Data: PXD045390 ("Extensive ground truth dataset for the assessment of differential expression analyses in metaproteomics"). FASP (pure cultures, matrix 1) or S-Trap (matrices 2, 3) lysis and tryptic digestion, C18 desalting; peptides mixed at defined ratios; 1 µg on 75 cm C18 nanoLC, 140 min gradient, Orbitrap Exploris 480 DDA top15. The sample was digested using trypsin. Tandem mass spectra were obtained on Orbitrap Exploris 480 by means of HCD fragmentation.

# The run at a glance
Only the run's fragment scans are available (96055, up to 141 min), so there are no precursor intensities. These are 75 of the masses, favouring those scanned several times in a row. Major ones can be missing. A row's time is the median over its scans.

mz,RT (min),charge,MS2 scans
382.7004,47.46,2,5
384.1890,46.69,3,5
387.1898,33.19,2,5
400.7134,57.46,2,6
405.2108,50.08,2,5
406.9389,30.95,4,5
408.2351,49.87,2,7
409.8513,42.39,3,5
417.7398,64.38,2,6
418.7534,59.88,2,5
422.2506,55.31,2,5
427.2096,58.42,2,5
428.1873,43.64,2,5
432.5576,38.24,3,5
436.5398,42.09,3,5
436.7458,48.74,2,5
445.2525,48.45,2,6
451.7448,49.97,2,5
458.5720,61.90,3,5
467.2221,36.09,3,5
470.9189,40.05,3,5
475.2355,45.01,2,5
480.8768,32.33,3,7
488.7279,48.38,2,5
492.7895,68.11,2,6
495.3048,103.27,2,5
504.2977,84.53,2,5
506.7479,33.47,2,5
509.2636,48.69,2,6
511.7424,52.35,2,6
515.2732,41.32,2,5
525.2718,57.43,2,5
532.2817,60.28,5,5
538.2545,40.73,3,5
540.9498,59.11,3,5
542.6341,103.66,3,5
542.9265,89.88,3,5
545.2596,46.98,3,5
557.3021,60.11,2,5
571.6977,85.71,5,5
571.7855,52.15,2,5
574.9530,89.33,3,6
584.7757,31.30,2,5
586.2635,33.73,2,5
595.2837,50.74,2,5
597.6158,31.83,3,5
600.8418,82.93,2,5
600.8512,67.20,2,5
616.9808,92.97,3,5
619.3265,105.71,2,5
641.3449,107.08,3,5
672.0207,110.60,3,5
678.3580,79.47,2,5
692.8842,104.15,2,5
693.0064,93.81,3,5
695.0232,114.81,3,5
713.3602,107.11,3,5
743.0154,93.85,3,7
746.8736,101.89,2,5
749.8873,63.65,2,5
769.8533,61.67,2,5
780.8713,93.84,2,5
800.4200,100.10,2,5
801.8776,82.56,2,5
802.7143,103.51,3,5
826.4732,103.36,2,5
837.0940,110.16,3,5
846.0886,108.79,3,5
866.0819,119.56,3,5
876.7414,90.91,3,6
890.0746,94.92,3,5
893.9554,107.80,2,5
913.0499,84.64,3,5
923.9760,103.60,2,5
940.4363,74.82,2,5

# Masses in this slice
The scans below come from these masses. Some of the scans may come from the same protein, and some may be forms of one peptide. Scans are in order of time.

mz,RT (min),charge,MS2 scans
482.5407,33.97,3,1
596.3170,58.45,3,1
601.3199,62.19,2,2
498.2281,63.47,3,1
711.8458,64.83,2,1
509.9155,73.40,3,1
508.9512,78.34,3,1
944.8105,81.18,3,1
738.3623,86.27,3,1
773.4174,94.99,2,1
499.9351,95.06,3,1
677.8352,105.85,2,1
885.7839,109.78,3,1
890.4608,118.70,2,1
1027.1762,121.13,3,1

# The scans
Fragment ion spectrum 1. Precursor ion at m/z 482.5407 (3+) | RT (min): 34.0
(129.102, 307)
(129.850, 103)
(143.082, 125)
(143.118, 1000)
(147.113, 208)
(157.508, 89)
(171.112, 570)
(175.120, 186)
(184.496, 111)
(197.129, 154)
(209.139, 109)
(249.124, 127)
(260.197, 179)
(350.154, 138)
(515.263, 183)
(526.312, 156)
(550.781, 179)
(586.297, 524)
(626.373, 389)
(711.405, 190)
Fragment matches: nothing assigned
Likeliest peptide: none found

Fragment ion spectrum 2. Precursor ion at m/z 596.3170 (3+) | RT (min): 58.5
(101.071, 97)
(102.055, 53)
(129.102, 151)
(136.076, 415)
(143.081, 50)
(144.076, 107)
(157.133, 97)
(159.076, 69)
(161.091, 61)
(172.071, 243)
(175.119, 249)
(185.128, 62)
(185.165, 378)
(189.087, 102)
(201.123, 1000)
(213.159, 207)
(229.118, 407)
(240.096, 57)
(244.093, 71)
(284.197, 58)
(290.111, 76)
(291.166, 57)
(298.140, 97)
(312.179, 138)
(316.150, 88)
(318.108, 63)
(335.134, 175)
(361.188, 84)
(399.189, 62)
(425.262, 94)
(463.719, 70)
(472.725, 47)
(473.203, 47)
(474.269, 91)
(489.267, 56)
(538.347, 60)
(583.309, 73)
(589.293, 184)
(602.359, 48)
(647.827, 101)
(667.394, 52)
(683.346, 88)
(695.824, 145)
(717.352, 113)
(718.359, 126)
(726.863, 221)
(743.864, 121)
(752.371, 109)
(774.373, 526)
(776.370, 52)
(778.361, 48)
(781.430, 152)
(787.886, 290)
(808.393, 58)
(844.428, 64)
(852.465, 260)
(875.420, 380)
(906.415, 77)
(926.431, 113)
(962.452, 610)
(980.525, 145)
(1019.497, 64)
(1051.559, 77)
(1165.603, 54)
Fragment matches:
Q immonium: 101.071
E immonium: 102.055
y(1)-18: 129.102
a(2): 185.165
b(2): 213.159
b(3): 284.197
y(3): 291.166
y(12)^2+: 695.824
y(13)^2+: 752.371
y(7): 778.361
y(14)^2+: 787.886
y(15)^2+: 844.428
y(8): 906.415
y(9): 1019.497
Likeliest peptide: VLAIDQQIQEKDDGSK, high, 90%
From: Pilus assembly protein (cpaB, Q1MMV0, Rhizobium johnstonii)
Likely interfering peptide: NGYSAENAQANELLHR (3+, m/z 596.29): b(2) 172.071, y(1) 175.119, y(2) 312.179, b(3) 335.134, y(3) 425.262, y(4) 538.347, y(6) 781.430, y(7) 852.465, y(8) 980.525, y(9) 1051.559, y(10) 1165.603

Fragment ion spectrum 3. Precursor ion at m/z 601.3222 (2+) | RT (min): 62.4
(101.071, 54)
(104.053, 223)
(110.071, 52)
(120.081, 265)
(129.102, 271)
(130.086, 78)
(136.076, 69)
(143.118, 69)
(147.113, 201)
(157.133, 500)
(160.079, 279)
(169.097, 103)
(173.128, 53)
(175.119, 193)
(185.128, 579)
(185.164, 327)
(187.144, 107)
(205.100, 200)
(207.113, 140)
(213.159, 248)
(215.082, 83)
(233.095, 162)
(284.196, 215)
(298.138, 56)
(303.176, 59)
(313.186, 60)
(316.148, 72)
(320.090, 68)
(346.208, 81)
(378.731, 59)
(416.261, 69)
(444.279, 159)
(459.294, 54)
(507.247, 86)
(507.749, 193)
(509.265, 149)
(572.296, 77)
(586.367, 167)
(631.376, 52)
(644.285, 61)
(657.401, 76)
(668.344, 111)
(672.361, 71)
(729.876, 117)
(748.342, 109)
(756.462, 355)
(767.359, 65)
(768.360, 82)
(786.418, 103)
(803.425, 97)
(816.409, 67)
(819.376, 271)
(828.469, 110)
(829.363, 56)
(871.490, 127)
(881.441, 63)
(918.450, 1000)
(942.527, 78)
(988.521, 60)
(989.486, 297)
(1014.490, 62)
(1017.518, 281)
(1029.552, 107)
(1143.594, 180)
Fragment matches:
Q immonium: 101.071
M immonium: 104.053
y(1): 175.119
a(2): 185.164
b(2): 213.159
b(3): 284.196
y(6): 748.342
y(7): 819.376
y(8): 918.450
y(9): 989.486
Likeliest peptide: VLAVAQQMADR, very high, 99%
From: Pilus assembly protein (cpaB, Q1MMV0, Rhizobium johnstonii)
Likely interfering peptide: KDPGNETSFGNAGLIQR (3+, m/z 601.97): y(2) 303.176, y(3) 416.261, y(5) 586.367, y(6) 657.401, y(8) 828.469, b(8) 829.363

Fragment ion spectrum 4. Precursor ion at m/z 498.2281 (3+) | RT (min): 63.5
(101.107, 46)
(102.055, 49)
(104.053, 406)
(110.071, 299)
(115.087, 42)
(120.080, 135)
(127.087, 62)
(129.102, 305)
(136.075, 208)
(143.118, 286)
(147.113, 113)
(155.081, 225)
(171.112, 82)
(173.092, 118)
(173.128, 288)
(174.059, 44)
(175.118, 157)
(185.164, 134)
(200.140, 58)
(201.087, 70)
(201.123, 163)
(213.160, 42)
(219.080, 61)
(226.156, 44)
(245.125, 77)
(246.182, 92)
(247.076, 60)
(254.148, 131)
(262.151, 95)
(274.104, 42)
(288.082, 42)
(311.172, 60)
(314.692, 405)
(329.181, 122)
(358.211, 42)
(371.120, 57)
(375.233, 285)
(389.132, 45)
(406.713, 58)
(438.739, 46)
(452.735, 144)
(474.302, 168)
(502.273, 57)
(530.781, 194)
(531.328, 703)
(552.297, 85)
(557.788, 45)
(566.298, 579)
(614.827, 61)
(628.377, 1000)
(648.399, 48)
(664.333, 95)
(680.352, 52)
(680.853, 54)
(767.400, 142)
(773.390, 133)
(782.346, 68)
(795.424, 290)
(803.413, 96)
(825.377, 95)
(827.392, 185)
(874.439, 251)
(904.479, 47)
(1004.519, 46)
Fragment matches:
K immonium: 101.107
M immonium: 104.053
H immonium: 110.071
F immonium: 120.080
y(1)-18: 129.102
y(1): 147.113
a(2): 219.080
y(2): 246.182
b(2): 247.076
y(7): 773.390
y(8): 874.439
Likeliest peptide: MDGDTVTGFAHDVK, high, 90%
From: Nitrogen fixation protein (RL2530, Q1MGA5, Rhizobium johnstonii)
Likely interfering peptide: KAEPGNAVHVGAPMPGVISR (4+, m/z 497.52): y(1) 175.118, b(2) 200.140, y(2) 262.151, b(3) 329.181, y(3) 375.233, y(4) 474.302, y(5) 531.328, y(6) 628.377, b(8) 767.400

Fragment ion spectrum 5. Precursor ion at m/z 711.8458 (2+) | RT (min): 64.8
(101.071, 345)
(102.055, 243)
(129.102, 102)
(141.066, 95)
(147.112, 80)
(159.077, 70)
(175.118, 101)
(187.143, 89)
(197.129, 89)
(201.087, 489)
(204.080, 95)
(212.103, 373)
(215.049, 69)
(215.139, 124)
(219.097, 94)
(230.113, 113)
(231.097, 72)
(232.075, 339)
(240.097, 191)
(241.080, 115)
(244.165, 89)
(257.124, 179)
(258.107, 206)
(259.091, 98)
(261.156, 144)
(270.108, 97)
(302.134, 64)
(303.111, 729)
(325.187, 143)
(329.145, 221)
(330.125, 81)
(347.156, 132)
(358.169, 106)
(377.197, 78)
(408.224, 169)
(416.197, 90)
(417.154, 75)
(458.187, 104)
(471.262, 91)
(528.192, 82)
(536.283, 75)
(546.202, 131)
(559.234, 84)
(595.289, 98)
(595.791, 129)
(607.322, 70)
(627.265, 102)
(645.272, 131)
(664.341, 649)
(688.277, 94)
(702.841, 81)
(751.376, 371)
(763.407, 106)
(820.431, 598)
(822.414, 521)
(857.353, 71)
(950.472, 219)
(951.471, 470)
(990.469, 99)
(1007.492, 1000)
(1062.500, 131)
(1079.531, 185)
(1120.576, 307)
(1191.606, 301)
Fragment matches:
Q immonium: 101.071
internal-AS-18: 141.066
internal-AS: 159.077
y(1): 175.118
a(2): 204.080
b(2): 232.075
internal-GQA: 257.124
b(3): 303.111
y(3): 377.197
b(4): 416.197
y(6): 664.341
precursor-18^2+: 702.841
y(7): 751.376
y(8): 822.414
y(9): 950.472
y(10)-17: 990.469
y(10): 1007.492
y(11): 1120.576
y(12): 1191.606
Likeliest peptide: AC[Carbamidomethyl]ALGQASSSIMAR, very high, 99%
From: Nitrogen fixation protein (RL2530, Q1MGA5, Rhizobium johnstonii)
Likely interfering peptide: LTQQMGVGAQFGGK (2+, m/z 711.36): y(1) 147.112, b(2) 215.139, y(3) 261.156, y(4) 408.224, y(5) 536.283, y(6) 607.322, y(8) 763.407, y(9) 820.431, y(10) 951.471, y(11) 1079.531

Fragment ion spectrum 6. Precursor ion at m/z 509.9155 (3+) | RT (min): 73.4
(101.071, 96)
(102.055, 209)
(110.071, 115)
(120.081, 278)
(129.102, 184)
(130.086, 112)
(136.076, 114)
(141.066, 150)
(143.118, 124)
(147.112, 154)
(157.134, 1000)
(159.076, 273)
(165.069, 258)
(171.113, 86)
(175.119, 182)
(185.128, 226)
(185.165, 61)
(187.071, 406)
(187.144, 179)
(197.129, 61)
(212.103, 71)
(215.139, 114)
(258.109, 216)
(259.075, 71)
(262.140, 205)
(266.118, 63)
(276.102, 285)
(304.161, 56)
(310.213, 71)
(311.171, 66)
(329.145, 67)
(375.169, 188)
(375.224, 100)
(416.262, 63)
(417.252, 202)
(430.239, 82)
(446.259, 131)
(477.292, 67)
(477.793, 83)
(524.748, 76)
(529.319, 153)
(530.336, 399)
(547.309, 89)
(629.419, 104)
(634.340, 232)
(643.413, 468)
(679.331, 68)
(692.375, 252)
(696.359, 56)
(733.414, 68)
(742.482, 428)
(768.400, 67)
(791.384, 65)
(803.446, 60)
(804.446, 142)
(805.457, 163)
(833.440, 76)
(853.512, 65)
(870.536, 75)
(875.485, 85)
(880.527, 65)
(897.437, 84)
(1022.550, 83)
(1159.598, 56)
Fragment matches: nothing assigned
Likeliest peptide: no peptide assigned
Seems to contain ions of: ALGEAAVQHHFAAVSTALDK (4+, m/z 509.77): y(1) 147.112, b(2) 185.128, y(2) 262.140, y(3) 375.224, y(4) 446.259, y(5) 547.309, y(6) 634.340, y(7) 733.414, y(8) 804.446, y(9) 875.485, y(10) 1022.550

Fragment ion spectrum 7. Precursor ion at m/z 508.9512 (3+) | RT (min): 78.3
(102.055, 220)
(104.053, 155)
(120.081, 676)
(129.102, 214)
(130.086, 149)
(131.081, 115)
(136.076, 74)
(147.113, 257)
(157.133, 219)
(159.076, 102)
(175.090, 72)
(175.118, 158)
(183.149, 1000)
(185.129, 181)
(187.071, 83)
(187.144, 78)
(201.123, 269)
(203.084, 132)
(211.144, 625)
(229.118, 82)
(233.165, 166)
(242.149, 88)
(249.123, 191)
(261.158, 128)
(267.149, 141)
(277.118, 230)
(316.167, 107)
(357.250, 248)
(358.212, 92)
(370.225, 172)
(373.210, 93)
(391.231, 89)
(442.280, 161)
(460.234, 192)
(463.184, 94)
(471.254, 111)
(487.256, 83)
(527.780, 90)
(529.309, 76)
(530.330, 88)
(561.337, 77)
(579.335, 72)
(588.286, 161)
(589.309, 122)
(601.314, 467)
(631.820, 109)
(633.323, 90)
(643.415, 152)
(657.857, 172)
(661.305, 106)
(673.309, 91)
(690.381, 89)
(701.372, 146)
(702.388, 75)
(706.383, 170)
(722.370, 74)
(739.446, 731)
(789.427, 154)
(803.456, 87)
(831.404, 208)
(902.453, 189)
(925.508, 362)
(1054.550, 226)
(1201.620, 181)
Fragment matches:
E immonium: 102.055
F immonium: 120.081
y(1)-18: 129.102
y(1)-17: 130.086
y(1): 147.113
internal-EG-28: 159.076
a(2): 183.149
internal-EG: 187.071
b(2): 211.144
internal-IF-28: 233.165
internal-FE-28: 249.123
internal-IF: 261.158
internal-FE: 277.118
internal-PIF: 358.212
y(6)^2+: 370.225
y(3): 373.210
internal-FEGE: 463.184
y(12)^3+: 471.254
internal-PIFE: 487.256
y(9)^2+: 527.780
y(4): 529.309
y(10)^2+: 601.314
y(11)^2+: 657.857
y(12)^2+: 706.383
y(6): 739.446
y(8): 925.508
y(9): 1054.550
y(10): 1201.620
Likeliest peptide: LPIFEGEPIRPEK, very high, 99%
From: Pilus assembly protein (cpaB, Q1MMV0, Rhizobium johnstonii)

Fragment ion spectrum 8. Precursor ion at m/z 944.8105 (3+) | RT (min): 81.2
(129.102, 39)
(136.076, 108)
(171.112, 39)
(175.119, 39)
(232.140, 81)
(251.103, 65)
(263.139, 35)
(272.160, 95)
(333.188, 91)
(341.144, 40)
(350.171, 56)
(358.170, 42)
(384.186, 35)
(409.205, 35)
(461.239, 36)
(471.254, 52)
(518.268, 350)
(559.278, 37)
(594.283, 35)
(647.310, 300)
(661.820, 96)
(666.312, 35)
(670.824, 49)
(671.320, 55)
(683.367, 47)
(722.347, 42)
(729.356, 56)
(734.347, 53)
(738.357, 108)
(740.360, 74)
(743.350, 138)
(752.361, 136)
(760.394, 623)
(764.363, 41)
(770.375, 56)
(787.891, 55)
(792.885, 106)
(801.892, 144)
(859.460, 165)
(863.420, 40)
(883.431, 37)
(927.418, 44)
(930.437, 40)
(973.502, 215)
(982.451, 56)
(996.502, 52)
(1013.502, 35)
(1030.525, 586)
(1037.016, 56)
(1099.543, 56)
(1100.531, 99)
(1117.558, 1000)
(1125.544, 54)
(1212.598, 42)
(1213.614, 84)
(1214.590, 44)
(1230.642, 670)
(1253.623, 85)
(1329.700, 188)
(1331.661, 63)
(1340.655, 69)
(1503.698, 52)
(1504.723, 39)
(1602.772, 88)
Fragment matches:
Y immonium: 136.076
b(2): 171.112
y(1): 175.119
y(2): 232.140
internal-SY: 251.103
internal-YV: 263.139
b(3): 272.160
y(3): 333.188
internal-PDQ: 341.144
internal-SYV: 350.171
internal-SGNV: 358.170
y(4): 461.239
y(5): 518.268
y(11)^2+: 559.278
b(6)-18: 594.283
y(6): 647.310
b(13)-18^2+: 661.820
b(13)^2+: 670.824
b(13)^2+ 13C: 671.320
b(7)-18: 722.347
b(7): 740.360
b(14)-18^2+: 743.350
b(14)^2+: 752.361
y(7): 760.394
b(15)-18^2+: 792.885
b(15)^2+: 801.892
y(8): 859.460
y(9): 973.502
b(9): 996.502
y(10)-17: 1013.502
y(10): 1030.525
b(20)^2+: 1037.016
y(11)-18: 1099.543
y(11)-17: 1100.531
y(11): 1117.558
b(10): 1125.544
y(12)-17: 1213.614
y(12): 1230.642
b(12): 1253.623
y(13): 1329.700
y(25)^2+: 1331.661
b(13): 1340.655
b(14): 1503.698
b(15): 1602.772
Likeliest peptide: LGTPDQQKQEGASYVISGNVLEGQTGR, very high, 99%
From: Alpha-glucoside transport system transmembrane component of ABC transporter (aglG, Q1MLB2, Rhizobium johnstonii)

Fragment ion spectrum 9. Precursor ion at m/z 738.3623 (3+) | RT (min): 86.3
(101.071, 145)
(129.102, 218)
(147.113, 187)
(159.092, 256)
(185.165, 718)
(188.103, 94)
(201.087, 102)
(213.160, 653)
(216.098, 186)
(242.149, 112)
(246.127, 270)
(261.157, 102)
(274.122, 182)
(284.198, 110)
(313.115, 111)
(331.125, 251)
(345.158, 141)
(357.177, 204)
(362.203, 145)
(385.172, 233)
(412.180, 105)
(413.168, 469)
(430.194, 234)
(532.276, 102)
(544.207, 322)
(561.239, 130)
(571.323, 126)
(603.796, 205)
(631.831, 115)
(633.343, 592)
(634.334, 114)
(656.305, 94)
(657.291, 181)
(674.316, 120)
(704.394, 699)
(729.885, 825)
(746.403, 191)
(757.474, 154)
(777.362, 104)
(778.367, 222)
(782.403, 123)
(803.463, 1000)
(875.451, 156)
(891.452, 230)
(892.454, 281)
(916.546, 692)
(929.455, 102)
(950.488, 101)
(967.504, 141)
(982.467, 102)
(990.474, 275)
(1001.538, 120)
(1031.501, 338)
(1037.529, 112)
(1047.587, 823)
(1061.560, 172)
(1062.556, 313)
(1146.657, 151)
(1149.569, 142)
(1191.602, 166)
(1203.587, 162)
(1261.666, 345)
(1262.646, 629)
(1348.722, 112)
Fragment matches:
a(2): 101.071
y(1)-18: 129.102
y(1): 147.113
W immonium: 159.092
b(3): 242.149
b(4): 357.177
y(5): 532.276
b(12)-17^2+: 603.796
y(7): 746.403
b(8): 782.403
y(8): 875.451
b(10): 950.488
y(9): 990.474
b(11): 1037.529
Likeliest peptide: AGLDPEKAPASWDEITANAEK, high, 90%
From: Solute-binding component of ABC transporter (RL4377, Q1MB21, Rhizobium johnstonii)

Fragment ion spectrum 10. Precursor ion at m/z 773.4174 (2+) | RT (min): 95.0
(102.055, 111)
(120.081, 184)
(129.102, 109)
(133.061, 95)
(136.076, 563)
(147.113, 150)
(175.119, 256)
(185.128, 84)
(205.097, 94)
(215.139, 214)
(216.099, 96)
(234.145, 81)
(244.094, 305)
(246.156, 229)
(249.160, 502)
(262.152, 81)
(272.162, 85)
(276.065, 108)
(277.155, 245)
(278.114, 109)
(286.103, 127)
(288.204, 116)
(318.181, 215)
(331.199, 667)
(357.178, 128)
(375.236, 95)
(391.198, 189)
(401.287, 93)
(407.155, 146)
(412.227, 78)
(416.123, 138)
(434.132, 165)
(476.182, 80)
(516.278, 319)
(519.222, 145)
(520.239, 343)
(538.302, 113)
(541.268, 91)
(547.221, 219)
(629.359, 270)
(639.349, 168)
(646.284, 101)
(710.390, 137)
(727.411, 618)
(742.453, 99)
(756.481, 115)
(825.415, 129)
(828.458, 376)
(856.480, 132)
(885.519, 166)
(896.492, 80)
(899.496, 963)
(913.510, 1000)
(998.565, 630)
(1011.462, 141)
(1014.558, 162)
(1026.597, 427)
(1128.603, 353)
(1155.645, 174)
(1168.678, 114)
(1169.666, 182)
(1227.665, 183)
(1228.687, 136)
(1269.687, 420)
Fragment matches:
E immonium: 102.055
y(1)-18: 129.102
Y immonium: 136.076
y(1): 147.113
y(2): 234.145
a(2): 249.160
b(2): 277.155
y(3): 331.199
internal-NEI: 357.178
b(3): 391.198
internal-YNE: 407.155
y(5): 516.278
b(4): 520.239
y(6): 629.359
y(7): 742.453
y(8): 856.480
y(9)-17: 896.492
y(9): 913.510
y(10): 1026.597
y(11): 1155.645
y(12): 1269.687
Likeliest peptide: LYNEIGNILGQPSK, moderate, 70%; or LYNEIGNLLGQPSK, very low, 25%
From: Alpha-glucoside transport system transmembrane component of ABC transporter (aglG, Q1MLB2, Rhizobium johnstonii)
Likely interfering peptide: DC[Carbamidomethyl]TGLVATPGLVDAR (2+, m/z 772.89): y(1) 175.119, y(2) 246.156, b(2) 276.065, b(4) 434.132, b(5) 547.221, b(6) 646.284, y(7) 727.411, y(8) 828.458, y(9) 899.496, y(10) 998.565

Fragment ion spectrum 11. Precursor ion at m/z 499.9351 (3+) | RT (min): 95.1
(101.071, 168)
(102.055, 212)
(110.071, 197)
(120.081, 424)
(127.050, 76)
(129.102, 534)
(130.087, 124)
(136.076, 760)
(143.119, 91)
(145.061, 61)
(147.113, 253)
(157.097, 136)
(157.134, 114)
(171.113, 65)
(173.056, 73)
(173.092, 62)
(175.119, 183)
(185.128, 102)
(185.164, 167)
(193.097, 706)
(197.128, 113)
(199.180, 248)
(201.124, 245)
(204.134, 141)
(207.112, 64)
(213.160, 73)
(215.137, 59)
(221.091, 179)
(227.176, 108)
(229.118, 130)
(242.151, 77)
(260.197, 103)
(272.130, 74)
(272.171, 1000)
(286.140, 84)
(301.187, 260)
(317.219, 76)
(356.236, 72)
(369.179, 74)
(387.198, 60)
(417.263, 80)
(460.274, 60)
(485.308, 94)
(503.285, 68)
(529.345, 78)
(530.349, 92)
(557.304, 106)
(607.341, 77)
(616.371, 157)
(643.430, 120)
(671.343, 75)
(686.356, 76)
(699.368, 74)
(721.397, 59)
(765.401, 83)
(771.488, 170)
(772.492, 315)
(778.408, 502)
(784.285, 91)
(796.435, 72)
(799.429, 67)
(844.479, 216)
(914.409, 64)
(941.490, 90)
Fragment matches:
E immonium: 102.055
a(2): 145.061
b(2): 173.056
y(1): 175.119
y(2): 272.171
b(3): 286.140
y(3): 387.198
y(5): 557.304
b(7): 699.368
y(7): 799.429
b(9): 941.490
Likeliest peptide: GDIADKVLEGLDPR, very high, 99%
From: Solute-binding component of ABC transporter (RL4377, Q1MB21, Rhizobium johnstonii)

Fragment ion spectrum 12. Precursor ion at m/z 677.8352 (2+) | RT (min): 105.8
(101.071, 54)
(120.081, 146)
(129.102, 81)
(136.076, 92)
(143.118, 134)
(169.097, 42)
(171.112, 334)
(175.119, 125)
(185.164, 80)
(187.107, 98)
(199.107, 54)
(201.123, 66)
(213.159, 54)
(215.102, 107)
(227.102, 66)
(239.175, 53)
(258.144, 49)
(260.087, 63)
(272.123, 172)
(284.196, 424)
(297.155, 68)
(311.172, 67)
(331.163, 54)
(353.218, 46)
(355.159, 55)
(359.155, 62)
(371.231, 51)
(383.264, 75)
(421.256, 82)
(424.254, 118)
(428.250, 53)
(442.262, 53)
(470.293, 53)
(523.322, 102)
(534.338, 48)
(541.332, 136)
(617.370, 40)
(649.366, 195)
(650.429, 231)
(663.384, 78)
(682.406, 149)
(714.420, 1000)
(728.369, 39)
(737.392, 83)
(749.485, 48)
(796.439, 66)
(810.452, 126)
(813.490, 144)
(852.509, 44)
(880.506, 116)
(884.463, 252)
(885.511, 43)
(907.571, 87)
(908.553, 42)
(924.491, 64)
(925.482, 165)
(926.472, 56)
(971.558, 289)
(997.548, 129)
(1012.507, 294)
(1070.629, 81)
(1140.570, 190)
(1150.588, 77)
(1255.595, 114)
Fragment matches:
F immonium: 120.081
y(1): 175.119
a(2): 187.107
b(2): 215.102
b(3): 272.123
y(3): 421.256
y(4): 534.338
y(5): 663.384
y(6): 810.452
y(7): 925.482
y(8): 1012.507
y(10): 1140.570
y(11): 1255.595
Likeliest peptide: VDGASDFEIFVR, very high, 99%
From: Alpha-glucoside transport system transmembrane component of ABC transporter (aglG, Q1MLB2, Rhizobium johnstonii)
Likely interfering peptide: AVLVSAVPPLM[Oxidation]LK (2+, m/z 677.41): b(2) 171.112, b(3) 284.196, b(4) 383.264, b(6) 541.332, y(5) 617.370, y(6) 714.420, y(7) 813.490, y(9) 971.558, y(10) 1070.629

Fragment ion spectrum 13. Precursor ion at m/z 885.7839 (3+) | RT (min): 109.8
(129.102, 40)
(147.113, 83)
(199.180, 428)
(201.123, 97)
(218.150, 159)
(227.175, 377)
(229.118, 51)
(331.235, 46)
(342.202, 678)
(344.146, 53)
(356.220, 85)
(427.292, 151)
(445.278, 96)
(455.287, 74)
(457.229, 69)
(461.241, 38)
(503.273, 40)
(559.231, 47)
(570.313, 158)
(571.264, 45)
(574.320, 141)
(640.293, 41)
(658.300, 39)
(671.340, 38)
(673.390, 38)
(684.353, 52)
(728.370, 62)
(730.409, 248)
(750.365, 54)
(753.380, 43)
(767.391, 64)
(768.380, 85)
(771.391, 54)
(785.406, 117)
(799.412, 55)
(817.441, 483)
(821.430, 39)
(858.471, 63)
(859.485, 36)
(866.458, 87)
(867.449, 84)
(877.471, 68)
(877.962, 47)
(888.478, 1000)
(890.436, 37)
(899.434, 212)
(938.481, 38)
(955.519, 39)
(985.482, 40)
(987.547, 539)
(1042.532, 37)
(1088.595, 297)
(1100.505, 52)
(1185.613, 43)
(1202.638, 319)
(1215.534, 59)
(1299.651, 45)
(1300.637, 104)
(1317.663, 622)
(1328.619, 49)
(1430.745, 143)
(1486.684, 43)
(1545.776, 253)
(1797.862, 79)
Fragment matches:
y(1)-18: 129.102
y(1): 147.113
a(2): 199.180
b(2): 227.175
internal-LDD: 344.146
b(3): 356.220
internal-LEFA: 461.241
b(5): 574.320
y(7): 728.370
y(8): 799.412
b(8): 858.471
y(18)-18^2+: 890.436
y(18)^2+: 899.434
b(9)-17: 938.481
b(9): 955.519
y(10): 985.482
y(11): 1100.505
y(12): 1215.534
y(13): 1328.619
y(15): 1486.684
y(18): 1797.862
Likeliest peptide: ILEFAGNIPLTGTLDDADASAQAHSK, very high, 99%
From: Nitrogen fixation protein (RL2530, Q1MGA5, Rhizobium johnstonii)
Likely interfering peptide: LLDIDNTVASGVENIAK (2+, m/z 886.48): y(2) 218.150, y(3) 331.235, b(3) 342.202, y(4) 445.278, b(4) 455.287, b(5) 570.313, y(6) 673.390, y(7) 730.409, b(7) 785.406, y(8) 817.441, y(9) 888.478, y(10) 987.547, y(11) 1088.595, y(12) 1202.638, y(13) 1317.663, y(14) 1430.745, y(15) 1545.776

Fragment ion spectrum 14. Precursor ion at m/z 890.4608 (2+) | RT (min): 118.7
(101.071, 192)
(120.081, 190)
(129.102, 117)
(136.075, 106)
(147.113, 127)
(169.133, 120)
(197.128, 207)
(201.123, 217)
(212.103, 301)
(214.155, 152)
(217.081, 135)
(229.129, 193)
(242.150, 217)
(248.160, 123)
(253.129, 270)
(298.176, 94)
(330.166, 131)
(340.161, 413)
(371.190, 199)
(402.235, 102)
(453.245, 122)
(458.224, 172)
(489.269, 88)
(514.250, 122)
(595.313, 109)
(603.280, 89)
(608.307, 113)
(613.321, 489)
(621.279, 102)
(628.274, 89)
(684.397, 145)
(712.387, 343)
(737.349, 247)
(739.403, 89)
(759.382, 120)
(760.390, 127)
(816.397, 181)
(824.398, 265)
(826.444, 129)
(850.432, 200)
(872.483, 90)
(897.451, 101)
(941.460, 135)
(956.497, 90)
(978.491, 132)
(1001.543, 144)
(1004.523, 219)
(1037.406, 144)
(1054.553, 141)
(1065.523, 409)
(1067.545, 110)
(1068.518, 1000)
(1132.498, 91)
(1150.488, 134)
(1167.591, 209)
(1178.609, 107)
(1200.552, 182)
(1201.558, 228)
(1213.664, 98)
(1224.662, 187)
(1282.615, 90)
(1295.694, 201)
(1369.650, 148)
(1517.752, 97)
Fragment matches: nothing assigned
Likeliest peptide: not identified
Seems to contain ions of: TDLQYADDDIPNQLSQIENM[Oxidation]VTK (3+, m/z 889.75): y(1) 147.113, b(2) 217.081, y(2) 248.160, b(3) 330.166, b(4) 458.224, y(5) 608.307, y(6) 737.349, y(7) 850.432, y(8) 978.491, b(9) 1037.406, y(9) 1065.523, b(10) 1150.488, y(10) 1178.609

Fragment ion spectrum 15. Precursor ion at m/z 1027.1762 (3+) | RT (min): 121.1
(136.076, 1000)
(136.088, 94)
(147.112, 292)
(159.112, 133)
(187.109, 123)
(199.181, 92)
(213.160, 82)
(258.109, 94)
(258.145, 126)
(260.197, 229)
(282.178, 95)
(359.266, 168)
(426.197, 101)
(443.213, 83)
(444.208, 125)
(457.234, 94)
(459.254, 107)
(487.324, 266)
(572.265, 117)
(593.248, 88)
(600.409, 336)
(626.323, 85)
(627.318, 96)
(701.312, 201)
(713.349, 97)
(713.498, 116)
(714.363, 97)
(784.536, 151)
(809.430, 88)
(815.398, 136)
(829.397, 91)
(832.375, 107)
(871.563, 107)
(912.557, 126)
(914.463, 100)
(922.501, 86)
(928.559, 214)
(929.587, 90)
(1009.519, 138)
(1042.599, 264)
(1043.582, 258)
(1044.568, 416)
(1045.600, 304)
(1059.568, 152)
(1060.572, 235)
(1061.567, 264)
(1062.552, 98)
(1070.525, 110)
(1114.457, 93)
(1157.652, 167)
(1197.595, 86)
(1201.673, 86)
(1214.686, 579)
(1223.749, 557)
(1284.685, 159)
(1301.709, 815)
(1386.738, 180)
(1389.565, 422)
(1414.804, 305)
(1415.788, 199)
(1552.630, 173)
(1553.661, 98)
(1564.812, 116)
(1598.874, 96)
Fragment matches:
Y immonium: 136.076
y(1): 147.112
a(2): 159.112
b(2): 187.109
internal-VI: 213.160
internal-QE: 258.109
b(3): 258.145
y(2): 260.197
y(3): 359.266
b(5)-18: 426.197
b(5): 444.208
y(4): 487.324
b(6): 572.265
y(5): 600.409
b(7): 701.312
y(6): 713.498
y(7): 784.536
y(8): 871.563
y(20)-17^2+: 1009.519
y(21)-18^2+: 1059.568
b(11)-18: 1114.457
y(11): 1157.652
y(12): 1214.686
y(13)-17: 1284.685
y(13): 1301.709
b(14): 1389.565
y(14): 1414.804
b(15): 1552.630
Likeliest peptide: SVADAQEQDTSAADYLLSGDNGSAIIQVIK, very high, 99%
From: Pilus assembly protein (cpaB, Q1MMV0, Rhizobium johnstonii)
Likely interfering peptide: IIDDPDYPLTPDTVLVLR (2+, m/z 1028.06): b(4) 457.234, b(7) 832.375, y(8) 912.557, y(14) 1598.874

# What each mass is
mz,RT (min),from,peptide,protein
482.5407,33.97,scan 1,not assigned,-
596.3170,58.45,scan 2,VLAIDQQIQEKDDGSK,cpaB
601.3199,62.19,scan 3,VLAVAQQMADR,cpaB
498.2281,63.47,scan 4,MDGDTVTGFAHDVK,Nitrogen fixation protein (Q1MGA5)
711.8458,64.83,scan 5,AC[Carbamidomethyl]ALGQASSSIMAR,Nitrogen fixation protein (Q1MGA5)
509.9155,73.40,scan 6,not assigned,-
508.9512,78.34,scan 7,LPIFEGEPIRPEK,cpaB
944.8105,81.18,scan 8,LGTPDQQKQEGASYVISGNVLEGQTGR,aglG
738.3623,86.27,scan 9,AGLDPEKAPASWDEITANAEK,Solute-binding component of ABC transporter (Q1MB21)
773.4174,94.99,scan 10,LYNEIGNILGQPSK (I or L uncertain),aglG
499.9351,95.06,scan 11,GDIADKVLEGLDPR,Solute-binding component of ABC transporter (Q1MB21)
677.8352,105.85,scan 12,VDGASDFEIFVR,aglG
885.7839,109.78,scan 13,ILEFAGNIPLTGTLDDADASAQAHSK,Nitrogen fixation protein (Q1MGA5)
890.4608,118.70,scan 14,not assigned,-
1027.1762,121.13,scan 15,SVADAQEQDTSAADYLLSGDNGSAIIQVIK,cpaB

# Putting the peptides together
- Scans 2, 3, 7 and 15: 4 peptides of Pilus assembly protein (cpaB, Q1MMV0, Rhizobium johnstonii). These scans cover residues 100-112, 177-192, 210-220 and 227-256 of its 271 residues.
- Scans 4, 5 and 13: 3 peptides of Nitrogen fixation protein (RL2530, Q1MGA5, Rhizobium johnstonii). These scans cover residues 9-34 and 46-73 of its 148 residues.
- Scans 8, 10 and 12: 3 peptides of Alpha-glucoside transport system transmembrane component of ABC transporter (aglG, Q1MLB2, Rhizobium johnstonii). These scans cover residues 66-92, 232-245 and 283-294 of its 387 residues.
- Scans 9 and 11: 2 peptides of Solute-binding component of ABC transporter (RL4377, Q1MB21, Rhizobium johnstonii). These scans cover residues 148-168 and 337-350 of its 412 residues.